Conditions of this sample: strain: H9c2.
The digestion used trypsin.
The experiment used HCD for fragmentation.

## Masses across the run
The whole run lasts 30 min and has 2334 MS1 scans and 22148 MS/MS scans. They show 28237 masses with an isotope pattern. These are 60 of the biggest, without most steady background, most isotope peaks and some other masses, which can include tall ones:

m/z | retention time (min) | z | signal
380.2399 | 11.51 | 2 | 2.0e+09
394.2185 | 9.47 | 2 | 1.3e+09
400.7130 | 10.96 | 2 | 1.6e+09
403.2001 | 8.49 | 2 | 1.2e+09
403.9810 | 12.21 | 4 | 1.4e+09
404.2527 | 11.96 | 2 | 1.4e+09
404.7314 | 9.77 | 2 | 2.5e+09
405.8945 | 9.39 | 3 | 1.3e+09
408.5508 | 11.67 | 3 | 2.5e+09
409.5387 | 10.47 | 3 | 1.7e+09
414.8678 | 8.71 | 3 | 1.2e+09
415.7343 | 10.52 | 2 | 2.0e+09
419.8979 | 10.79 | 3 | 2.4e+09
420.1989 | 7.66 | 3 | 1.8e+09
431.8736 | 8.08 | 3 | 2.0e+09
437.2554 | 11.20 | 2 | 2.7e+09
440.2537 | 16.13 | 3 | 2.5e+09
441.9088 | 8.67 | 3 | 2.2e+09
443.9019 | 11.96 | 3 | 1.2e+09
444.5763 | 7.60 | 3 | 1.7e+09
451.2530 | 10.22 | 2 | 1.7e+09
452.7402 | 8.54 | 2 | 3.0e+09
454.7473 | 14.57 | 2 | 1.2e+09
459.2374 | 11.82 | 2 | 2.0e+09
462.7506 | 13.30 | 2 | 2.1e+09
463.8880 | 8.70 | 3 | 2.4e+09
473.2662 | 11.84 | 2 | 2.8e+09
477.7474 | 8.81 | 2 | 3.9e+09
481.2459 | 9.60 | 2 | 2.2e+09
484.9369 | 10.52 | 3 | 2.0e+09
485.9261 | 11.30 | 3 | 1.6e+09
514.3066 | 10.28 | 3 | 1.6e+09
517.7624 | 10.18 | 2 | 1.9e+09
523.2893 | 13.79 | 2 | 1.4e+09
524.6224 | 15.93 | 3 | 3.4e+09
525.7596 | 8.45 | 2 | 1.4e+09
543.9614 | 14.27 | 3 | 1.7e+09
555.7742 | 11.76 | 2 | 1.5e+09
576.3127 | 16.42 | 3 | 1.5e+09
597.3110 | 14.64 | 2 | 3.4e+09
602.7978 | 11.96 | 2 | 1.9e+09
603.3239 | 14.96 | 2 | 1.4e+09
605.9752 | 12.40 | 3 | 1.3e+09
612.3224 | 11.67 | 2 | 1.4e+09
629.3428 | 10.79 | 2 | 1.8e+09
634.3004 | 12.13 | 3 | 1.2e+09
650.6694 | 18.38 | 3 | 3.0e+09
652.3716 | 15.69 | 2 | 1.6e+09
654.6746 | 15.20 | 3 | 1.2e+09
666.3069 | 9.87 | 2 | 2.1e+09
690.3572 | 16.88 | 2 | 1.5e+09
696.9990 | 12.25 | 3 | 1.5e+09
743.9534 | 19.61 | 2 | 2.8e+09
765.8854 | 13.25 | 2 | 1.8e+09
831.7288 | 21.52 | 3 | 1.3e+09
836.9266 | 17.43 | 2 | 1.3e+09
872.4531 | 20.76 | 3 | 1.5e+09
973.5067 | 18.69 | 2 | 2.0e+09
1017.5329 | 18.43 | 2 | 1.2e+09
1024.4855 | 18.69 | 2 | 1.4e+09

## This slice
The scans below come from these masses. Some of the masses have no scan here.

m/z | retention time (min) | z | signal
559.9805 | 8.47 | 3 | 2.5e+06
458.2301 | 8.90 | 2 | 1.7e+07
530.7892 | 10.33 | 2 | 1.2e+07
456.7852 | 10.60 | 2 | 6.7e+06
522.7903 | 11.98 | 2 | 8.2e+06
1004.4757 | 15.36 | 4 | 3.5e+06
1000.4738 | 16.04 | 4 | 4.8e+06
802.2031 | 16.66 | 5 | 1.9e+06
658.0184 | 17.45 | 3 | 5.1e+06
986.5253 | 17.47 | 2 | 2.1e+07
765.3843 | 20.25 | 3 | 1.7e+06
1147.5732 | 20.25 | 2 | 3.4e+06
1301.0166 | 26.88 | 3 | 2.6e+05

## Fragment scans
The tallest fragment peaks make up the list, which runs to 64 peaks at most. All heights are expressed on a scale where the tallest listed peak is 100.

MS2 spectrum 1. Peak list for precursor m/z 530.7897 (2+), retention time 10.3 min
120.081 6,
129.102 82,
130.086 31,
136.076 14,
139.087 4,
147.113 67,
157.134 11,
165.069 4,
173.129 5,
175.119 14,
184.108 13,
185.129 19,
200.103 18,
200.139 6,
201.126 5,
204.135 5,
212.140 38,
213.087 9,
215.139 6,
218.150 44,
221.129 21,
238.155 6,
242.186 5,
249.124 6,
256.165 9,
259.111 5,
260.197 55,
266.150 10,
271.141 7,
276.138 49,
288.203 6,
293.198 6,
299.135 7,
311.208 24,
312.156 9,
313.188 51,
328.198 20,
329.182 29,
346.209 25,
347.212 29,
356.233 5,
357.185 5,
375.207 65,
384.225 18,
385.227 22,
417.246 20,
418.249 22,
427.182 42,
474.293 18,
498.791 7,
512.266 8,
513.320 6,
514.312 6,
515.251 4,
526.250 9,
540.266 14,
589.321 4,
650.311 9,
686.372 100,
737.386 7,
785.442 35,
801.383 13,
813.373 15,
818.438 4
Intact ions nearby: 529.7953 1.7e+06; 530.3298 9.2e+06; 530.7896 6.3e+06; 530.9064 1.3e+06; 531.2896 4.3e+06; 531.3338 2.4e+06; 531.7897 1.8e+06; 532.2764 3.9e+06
Ions assigned: y1-H2O = 129.102, y1-NH3 = 130.086, y1 = 147.113, b2-CH4SO = 212.140, y2-H2O = 242.186, b2-NH3 = 259.111, y2 = 260.197, b2 = 276.138, b3-CH4SO = 311.208, int(VPD) = 312.156, a3 = 347.212, b3 = 375.207, int(PDVD) = 427.182, y4 = 474.293, prec-CH4SO(2+) = 498.791, int(PDVDI) = 540.266, y5 = 589.321, y6 = 686.372, b7-CH4SO = 737.386, y7 = 785.442, b7 = 801.383
First choice: M[+15.9949]KVPDVDIK, probability 99%

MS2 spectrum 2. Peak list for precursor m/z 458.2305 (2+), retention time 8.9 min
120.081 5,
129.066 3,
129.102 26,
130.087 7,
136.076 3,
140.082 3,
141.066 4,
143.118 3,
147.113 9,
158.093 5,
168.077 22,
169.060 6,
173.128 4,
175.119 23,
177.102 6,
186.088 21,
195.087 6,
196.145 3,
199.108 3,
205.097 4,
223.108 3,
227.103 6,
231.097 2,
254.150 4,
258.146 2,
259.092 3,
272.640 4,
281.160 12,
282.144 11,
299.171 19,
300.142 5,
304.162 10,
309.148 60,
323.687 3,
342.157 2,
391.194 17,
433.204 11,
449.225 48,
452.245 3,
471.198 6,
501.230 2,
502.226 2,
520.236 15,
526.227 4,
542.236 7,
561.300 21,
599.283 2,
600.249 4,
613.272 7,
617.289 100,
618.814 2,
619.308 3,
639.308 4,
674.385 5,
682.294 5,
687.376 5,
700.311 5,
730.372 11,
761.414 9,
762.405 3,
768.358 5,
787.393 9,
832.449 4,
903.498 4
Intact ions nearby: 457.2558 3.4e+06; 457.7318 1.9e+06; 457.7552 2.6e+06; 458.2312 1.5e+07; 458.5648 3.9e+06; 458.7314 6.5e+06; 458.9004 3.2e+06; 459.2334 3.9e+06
Ions assigned: a2 = 158.093, b2-H2O = 168.077, b2-NH3 = 169.060, y1 = 175.119, b2 = 186.088, int(PE-CO) = 199.108, int(PE) = 227.103, b3-H2O = 281.160, b3-NH3 = 282.144, b3 = 299.171, y5-H2O(2+) = 300.142, y2 = 304.162, y5(2+) = 309.148, y3 = 391.194, prec-H2O(2+) = 449.225, y4-H2O = 502.226, y4 = 520.236, y5-H2O = 599.283, y5 = 617.289, y6 = 730.372, y7 = 787.393
First choice: QGLPESER, probability 99%

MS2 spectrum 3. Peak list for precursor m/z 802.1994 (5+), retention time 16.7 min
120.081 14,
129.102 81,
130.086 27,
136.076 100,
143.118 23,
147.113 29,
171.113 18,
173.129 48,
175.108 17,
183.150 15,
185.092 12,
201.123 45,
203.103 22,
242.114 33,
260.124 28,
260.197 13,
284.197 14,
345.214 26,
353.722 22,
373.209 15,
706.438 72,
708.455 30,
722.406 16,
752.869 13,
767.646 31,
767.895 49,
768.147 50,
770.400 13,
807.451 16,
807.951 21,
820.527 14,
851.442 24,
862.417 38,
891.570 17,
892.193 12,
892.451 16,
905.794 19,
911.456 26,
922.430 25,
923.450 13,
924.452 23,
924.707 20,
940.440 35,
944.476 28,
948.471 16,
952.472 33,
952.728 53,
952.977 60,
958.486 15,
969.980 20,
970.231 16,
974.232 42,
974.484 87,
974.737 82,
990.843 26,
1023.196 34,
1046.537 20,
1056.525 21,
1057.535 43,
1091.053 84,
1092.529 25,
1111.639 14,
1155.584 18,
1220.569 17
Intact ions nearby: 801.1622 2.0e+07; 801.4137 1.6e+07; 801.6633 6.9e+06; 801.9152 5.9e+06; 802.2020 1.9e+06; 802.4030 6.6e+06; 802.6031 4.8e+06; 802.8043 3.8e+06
Ions assigned: imm. F = 120.081, y1-H2O = 129.102, y1-NH3 = 130.086, imm. Y = 136.076, y1 = 147.113, a2 = 173.129, b2 = 201.123, y2 = 260.197, y13(2+) = 722.406, y20(3+) = 770.400, y23(3+) = 851.442, y24(3+) = 905.794, b9-H2O = 922.430, b9 = 940.440, y17-NH3(2+) = 952.472, y17-NH3(2+) isotope = 952.977, y26(3+) = 958.486, y27(3+) = 990.843, y28(3+) = 1023.196, y19(2+) = 1091.053
First choice: LSLEGDHSTPPSAYGSVKPYTNFDAERDALNIETAIK, probability 90%

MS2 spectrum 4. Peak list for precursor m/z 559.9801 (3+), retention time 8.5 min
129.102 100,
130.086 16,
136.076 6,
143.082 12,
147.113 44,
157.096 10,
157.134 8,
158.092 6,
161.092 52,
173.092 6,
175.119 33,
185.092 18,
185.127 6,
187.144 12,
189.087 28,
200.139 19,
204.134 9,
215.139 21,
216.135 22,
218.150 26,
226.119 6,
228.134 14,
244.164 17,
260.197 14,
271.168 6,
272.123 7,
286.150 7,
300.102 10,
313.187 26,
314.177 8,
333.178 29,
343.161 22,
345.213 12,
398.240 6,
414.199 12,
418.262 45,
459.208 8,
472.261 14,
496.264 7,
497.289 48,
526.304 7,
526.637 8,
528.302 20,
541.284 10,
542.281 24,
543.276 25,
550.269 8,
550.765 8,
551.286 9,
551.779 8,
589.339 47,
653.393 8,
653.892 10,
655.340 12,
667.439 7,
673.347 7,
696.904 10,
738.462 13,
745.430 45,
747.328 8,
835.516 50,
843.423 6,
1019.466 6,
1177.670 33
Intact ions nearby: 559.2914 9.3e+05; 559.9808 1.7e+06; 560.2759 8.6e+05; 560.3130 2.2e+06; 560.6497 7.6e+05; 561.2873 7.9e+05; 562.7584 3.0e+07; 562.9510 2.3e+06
Ions assigned: y1-H2O = 129.102, y1-NH3 = 130.086, y1 = 147.113, int(SP-CO) = 157.096, int(AL-CO) = 157.134, a2 = 161.092, int(SP) = 185.092, int(AL) = 185.127, b2 = 189.087, int(SK) = 216.135, y2 = 244.164, int(SPS) = 272.123, int(PSK) = 313.187, int(PSSA) = 343.161, y4 = 398.240, y8(2+) = 418.262, y15(3+) = 497.289, y12(2+) = 589.339, y14(2+) = 696.904, y7 = 738.462, y15(2+) = 745.430, y8 = 835.516, b9 = 843.423, y12 = 1177.670
First choice: TSPSKPSSAPALRPGPK, probability 99%

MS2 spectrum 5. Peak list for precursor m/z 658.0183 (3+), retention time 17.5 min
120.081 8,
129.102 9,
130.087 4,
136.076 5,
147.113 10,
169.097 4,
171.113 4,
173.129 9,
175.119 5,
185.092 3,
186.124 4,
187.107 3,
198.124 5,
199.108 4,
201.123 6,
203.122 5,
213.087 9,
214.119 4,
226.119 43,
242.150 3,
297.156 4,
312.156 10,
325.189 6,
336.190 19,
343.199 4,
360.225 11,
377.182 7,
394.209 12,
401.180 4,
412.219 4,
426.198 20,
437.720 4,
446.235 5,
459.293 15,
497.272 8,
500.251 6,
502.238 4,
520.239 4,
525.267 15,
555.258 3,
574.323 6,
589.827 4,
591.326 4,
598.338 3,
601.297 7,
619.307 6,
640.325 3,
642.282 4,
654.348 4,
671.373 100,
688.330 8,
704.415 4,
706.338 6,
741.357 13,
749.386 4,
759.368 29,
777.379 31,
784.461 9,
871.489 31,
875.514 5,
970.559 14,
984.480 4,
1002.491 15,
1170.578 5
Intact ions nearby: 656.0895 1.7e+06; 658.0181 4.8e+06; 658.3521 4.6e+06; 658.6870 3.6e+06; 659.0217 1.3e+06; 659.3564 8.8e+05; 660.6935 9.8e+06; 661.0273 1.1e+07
Ions assigned: imm. F = 120.081, y1-H2O = 129.102, y1-NH3 = 130.087, y1 = 147.113, int(AP) = 169.097, a2 = 171.113, int(SI-CO) = 173.129, int(PS) = 185.092, int(VN-CO) = 186.124, int(SV) = 187.107, int(PQ-CO) = 198.124, b2 = 199.108, int(SI) = 201.123, int(PD) = 213.087, int(VN) = 214.119, int(PQ) = 226.119, int(APQ) = 297.156, int(PDV) = 312.156, int(PQV) = 325.189, y6(2+) = 336.190, y3-NH3 = 343.199, y3 = 360.225, int(PQVS) = 412.219, int(PDVN) = 426.198, y4 = 459.293, b5 = 520.239, int(PDVNV) = 525.267, y5 = 574.323, y11-NH3(2+) = 589.827, y11(2+) = 598.338, b6-H2O = 601.297, b6 = 619.307, y6-NH3 = 654.348, y6 = 671.373, b7-H2O = 688.330, b7 = 706.338, a8 = 749.386, b8-H2O = 759.368, b8 = 777.379, y7 = 784.461, y8 = 871.489, y9 = 970.559, b10-H2O = 984.480, b10 = 1002.491, b12-H2O = 1170.578
First choice: TPSFSVSAPQVSIPDVNVK, probability 99%

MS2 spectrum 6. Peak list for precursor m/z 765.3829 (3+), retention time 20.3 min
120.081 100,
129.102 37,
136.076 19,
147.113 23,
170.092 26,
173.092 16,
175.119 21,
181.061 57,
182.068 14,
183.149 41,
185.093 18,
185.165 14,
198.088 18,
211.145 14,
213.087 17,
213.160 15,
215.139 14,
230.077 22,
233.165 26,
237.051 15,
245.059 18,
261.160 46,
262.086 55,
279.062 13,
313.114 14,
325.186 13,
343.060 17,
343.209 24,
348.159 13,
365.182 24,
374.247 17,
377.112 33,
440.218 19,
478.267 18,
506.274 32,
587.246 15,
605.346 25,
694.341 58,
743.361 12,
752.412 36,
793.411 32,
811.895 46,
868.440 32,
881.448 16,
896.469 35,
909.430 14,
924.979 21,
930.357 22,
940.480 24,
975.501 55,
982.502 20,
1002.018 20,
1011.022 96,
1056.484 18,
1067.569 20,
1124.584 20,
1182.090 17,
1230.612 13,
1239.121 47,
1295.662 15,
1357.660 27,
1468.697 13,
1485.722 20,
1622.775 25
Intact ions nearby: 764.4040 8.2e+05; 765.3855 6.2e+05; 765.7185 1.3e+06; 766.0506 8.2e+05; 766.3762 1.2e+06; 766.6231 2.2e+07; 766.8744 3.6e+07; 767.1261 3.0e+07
Ions assigned: imm. F = 120.081, imm. Y = 136.076, y1 = 175.119, a2 = 233.165, b2 = 261.160, y3 = 343.209, b3 = 374.247, y4 = 506.274, y5 = 605.346, y6 = 752.412, y7 = 881.448, y8 = 982.502
First choice: LFILSSSSGDFSATEFVYPAR, probability 90%

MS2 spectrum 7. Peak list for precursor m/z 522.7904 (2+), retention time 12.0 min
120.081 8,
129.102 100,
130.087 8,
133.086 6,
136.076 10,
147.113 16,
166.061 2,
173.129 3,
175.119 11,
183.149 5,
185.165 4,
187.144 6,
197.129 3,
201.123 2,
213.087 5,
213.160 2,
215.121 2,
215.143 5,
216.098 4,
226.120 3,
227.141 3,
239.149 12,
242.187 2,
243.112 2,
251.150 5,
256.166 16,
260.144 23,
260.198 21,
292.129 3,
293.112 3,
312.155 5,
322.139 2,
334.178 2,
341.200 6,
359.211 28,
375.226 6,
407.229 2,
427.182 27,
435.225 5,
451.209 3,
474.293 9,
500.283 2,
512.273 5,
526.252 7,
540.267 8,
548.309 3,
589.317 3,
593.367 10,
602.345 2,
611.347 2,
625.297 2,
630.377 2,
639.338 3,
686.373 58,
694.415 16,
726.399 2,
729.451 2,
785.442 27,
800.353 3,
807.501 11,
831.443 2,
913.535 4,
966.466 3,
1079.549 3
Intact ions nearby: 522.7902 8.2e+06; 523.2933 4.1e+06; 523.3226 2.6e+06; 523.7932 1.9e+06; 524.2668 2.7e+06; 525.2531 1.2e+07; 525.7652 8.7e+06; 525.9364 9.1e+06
Against scan 1, the neutral mass is about 16.00 Da lighter. The peaks in common include that scan's y1, y2, y4, y5, y6 and y7. Moved by the same mass: that scan's b2 to 260.144, b3 to 359.211.
Ions assigned: y1-H2O = 129.102, y1-NH3 = 130.087, y1 = 147.113, y2-H2O = 242.187, b2 = 260.144, y2 = 260.198, int(VPD) = 312.155, b3-H2O = 341.200, b3 = 359.211, y3 = 375.226, int(PDVD) = 427.182, y4 = 474.293, int(PDVDI) = 540.267, y5 = 589.317, y6 = 686.373, y7 = 785.442, y8 = 913.535
First choice: MKVPDVDIK, probability 99%

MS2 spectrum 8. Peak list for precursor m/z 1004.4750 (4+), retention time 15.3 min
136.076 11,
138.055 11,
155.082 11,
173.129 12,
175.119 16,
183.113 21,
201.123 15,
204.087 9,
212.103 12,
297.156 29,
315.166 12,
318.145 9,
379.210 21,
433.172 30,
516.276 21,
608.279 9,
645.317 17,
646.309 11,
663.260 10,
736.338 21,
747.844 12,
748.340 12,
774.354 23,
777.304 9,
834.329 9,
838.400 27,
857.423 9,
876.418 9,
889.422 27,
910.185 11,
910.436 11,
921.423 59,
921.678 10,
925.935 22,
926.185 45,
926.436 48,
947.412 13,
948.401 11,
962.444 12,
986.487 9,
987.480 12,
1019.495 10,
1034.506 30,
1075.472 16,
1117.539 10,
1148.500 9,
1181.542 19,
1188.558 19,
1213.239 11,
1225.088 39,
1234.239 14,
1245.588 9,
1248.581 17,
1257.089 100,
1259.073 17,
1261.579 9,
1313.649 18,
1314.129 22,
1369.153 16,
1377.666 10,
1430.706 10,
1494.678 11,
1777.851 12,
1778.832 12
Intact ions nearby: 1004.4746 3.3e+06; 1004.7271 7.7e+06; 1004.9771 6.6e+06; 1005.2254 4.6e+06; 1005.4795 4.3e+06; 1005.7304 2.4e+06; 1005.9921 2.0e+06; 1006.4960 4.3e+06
Ions assigned: imm. Y = 136.076, int(PG) = 155.082, a2 = 173.129, y1 = 175.119, b2-H2O = 183.113, b2 = 201.123, int(NP) = 212.103, b3-H2O = 297.156, b3 = 315.166, int(PGY) = 318.145, y3 = 379.210, int(PGYD) = 433.172, y4 = 516.276, int(PGTSHQ) = 608.279, y5 = 645.317, y10-H2O(2+) = 646.309, int(PGYDTE) = 663.260, y12(2+) = 747.844, y12(2+) isotope = 748.340, y6 = 774.354, y22(3+) = 838.400, y15-CH4SO(2+) = 857.423, y15(2+) = 889.422, y7 = 921.423, y33(4+) = 925.935, y33(4+) isotope = 926.185, y33(4+) 2nd isotope = 926.436, y8 = 1034.506, y9-CH4SO = 1117.539, b11 = 1148.500, y9 = 1181.542, y22-CH4SO(2+) = 1225.088, y33(3+) = 1234.239, y22-NH3(2+) = 1248.581, y22(2+) = 1257.089, b12 = 1261.579, y23(2+) = 1313.649, y24-NH3(2+) = 1369.153, y24(2+) = 1377.666, y12 = 1494.678, y15 = 1777.851
First choice: VTNPGYDTENGIQLPGTSHQQPSVGQQM[+15.9949]IFEEHGFR, probability 90%

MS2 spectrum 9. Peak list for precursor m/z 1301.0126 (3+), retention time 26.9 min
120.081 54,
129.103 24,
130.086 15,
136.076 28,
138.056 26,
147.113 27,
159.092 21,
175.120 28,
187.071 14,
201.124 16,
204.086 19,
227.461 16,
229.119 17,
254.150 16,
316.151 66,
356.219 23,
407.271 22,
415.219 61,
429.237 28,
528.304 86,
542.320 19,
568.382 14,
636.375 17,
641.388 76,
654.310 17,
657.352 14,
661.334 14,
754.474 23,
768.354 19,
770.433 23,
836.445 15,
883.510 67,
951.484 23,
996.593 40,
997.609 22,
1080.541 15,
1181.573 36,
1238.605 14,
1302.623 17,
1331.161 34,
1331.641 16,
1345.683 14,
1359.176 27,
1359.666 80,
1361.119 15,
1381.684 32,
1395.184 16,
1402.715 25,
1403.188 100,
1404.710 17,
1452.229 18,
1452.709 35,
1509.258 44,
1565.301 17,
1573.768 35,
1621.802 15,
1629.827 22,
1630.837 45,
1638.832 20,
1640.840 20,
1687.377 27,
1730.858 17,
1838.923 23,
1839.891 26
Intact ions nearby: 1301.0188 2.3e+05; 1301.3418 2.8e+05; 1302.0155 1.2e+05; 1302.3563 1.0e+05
Ions assigned: imm. F = 120.081, y1-H2O = 129.103, y1-NH3 = 130.086, y1 = 147.113, int(GE) = 187.071, int(SL) = 201.124, b3 = 316.151, int(ILE) = 356.219, y3 = 407.271, b4 = 415.219, int(ELVS) = 429.237, b5 = 528.304, y5 = 636.375, b6 = 641.388, b7 = 754.474, y7 = 836.445, b8 = 883.510, y8 = 951.484, b9 = 996.593, y9 = 1080.541, y10 = 1181.573, y24(2+) = 1359.176, y12 = 1381.684, y26(2+) = 1452.229, y14-NH3 = 1621.802, y29(2+) = 1629.827, y14 = 1638.832, y16 = 1838.923
First choice: TDVVLILELVSGGELFDFLAEKESLTEDEATQFLK at M+2, probability 99%

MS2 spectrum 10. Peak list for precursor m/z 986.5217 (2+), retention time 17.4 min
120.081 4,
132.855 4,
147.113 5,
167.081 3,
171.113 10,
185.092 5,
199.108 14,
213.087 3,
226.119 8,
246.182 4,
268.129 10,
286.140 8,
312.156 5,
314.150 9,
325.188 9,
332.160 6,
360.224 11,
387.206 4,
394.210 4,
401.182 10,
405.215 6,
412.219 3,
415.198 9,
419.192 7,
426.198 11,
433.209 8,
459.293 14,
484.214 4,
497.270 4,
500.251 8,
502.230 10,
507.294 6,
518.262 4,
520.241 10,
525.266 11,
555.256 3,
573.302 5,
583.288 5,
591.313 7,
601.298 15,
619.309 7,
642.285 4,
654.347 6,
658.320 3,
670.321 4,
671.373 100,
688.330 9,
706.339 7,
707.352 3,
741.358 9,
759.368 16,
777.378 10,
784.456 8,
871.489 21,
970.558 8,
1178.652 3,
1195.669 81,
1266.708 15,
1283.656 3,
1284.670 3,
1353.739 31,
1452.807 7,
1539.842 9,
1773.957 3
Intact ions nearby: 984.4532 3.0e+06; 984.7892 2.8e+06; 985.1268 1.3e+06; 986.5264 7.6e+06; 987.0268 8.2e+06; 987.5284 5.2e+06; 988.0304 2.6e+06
Same neutral mass as scan 5, at another charge and at about the same time. The peaks in common include that scan's b8, y1, y3, y4, y6, y7, y8 and y9.
Ions assigned: imm. F = 120.081, y1 = 147.113, int(PS-H2O) = 167.081, a2 = 171.113, int(PS) = 185.092, b2 = 199.108, int(PD) = 213.087, int(PQ) = 226.119, y2 = 246.182, b3-H2O = 268.129, b3 = 286.140, int(PDV) = 312.156, int(PSF-H2O) = 314.150, int(PQV) = 325.188, int(PSF) = 332.160, y3 = 360.224, a4 = 405.215, int(PQVS) = 412.219, b4-H2O = 415.198, int(PSFS) = 419.192, int(PDVN) = 426.198, b4 = 433.209, y4 = 459.293, b5-H2O = 502.230, int(PSFSV) = 518.262, b5 = 520.241, int(PDVNV) = 525.266, a6 = 591.313, b6-H2O = 601.298, b6 = 619.309, y6-NH3 = 654.347, y6 = 671.373, b7-H2O = 688.330, b7 = 706.339, b8-H2O = 759.368, b8 = 777.378, y7 = 784.456, y8 = 871.489, y9 = 970.558, y11-NH3 = 1178.652, y11 = 1195.669, y12 = 1266.708, b13-H2O = 1283.656, b13-H2O isotope = 1284.670, y13 = 1353.739, y14 = 1452.807, y15 = 1539.842
First choice: TPSFSVSAPQVSIPDVNVK, probability 99%

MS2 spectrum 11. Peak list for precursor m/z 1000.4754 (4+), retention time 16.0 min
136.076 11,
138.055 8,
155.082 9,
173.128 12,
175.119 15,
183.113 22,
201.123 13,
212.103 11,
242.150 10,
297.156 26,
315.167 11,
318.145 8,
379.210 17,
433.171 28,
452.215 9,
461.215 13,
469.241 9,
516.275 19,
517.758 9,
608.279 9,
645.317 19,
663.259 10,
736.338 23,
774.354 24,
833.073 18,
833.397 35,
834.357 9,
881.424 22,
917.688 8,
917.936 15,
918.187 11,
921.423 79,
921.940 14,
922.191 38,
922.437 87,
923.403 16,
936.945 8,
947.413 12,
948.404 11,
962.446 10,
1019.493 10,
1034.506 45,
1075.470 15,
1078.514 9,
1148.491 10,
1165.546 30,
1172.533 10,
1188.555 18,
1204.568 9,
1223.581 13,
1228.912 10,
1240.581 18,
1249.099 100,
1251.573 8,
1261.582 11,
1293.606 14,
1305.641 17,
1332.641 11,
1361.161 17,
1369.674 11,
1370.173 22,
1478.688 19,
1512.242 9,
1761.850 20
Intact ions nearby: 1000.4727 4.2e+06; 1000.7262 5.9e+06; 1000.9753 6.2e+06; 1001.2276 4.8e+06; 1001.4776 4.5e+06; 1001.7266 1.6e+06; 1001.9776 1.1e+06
Against scan 8, the neutral mass is about 16.00 Da lighter. Recurring here: that scan's b12, y1, y3, y4, y5, y6, y7 and y8. Moved by the same mass, divided by the ion's charge: scan 8's y9 to 1165.546, y12 to 1478.688, y15 to 1761.850, y15(2+) to 881.424, y22(2+) to 1249.099.
Ions assigned: imm. Y = 136.076, int(PG) = 155.082, a2 = 173.128, y1 = 175.119, b2-H2O = 183.113, b2 = 201.123, int(NP) = 212.103, int(IQ) = 242.150, b3-H2O = 297.156, b3 = 315.167, int(PGY) = 318.145, y3 = 379.210, int(PGYD) = 433.171, b5-NH3 = 452.215, y7(2+) = 461.215, b5 = 469.241, y4 = 516.275, y8(2+) = 517.758, int(PGTSHQ) = 608.279, y5 = 645.317, int(PGYDTE) = 663.259, y6 = 774.354, y22(3+) = 833.073, y15(2+) = 881.424, y7 = 921.423, y33(4+) = 921.940, y33(4+) isotope = 922.191, y33(4+) 2nd isotope = 922.437, y16-NH3(2+) = 936.945, y8 = 1034.506, b11 = 1148.491, y9 = 1165.546, y33(3+) = 1228.912, y22-NH3(2+) = 1240.581, y22(2+) = 1249.099, b12 = 1261.582, y10 = 1293.606, y23(2+) = 1305.641, y24-NH3(2+) = 1361.161, y24(2+) = 1369.674, y24(2+) isotope = 1370.173, y12 = 1478.688, y15 = 1761.850
First choice: VTNPGYDTENGIQLPGTSHQQPSVGQQMIFEEHGFR, probability 99%

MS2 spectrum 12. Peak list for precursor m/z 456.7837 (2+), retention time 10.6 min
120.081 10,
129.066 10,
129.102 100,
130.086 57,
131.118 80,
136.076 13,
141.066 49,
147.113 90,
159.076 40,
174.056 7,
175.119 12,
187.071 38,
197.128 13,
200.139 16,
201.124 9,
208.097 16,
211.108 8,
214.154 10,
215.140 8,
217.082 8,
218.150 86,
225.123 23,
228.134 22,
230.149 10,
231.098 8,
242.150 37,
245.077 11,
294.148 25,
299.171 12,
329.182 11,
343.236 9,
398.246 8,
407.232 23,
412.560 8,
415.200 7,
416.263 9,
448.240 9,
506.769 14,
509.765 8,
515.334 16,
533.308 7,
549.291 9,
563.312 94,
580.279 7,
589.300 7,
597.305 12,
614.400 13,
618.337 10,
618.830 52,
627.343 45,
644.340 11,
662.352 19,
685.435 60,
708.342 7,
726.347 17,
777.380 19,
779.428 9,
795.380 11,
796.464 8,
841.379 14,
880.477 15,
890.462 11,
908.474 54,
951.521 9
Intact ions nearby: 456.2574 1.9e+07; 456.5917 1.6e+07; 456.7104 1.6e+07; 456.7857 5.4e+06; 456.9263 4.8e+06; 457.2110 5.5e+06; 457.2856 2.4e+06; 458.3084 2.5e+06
Ions assigned: y1 = 175.119, a2 = 200.139, b2-NH3 = 211.108, b2 = 228.134, b3 = 299.171, b4 = 398.246, y4 = 416.263, y5 = 515.334, y6 = 614.400, y7 = 685.435, y8-NH3 = 796.464
First choice: VQAVVAVAR, probability 80% or other, probability 20%

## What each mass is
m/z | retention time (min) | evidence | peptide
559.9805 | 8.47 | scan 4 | TSPSKPSSAPALRPGPK
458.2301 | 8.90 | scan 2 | QGLPESER
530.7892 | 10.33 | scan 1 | M[+15.9949]KVPDVDIK
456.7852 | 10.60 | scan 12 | VQAVVAVAR (uncertain)
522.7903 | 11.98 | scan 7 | MKVPDVDIK
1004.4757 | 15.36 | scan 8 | VTNPGYDTENGIQLPGTSHQQPSVGQQM[+15.9949]IFEEHGFR
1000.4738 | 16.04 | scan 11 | VTNPGYDTENGIQLPGTSHQQPSVGQQMIFEEHGFR
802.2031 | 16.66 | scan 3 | LSLEGDHSTPPSAYGSVKPYTNFDAERDALNIETAIK
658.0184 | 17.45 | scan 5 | TPSFSVSAPQVSIPDVNVK
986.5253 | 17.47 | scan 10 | TPSFSVSAPQVSIPDVNVK
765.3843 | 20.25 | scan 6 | LFILSSSSGDFSATEFVYPAR
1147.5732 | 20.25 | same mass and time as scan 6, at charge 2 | LFILSSSSGDFSATEFVYPAR
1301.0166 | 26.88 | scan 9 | TDVVLILELVSGGELFDFLAEKESLTEDEATQFLK at M+2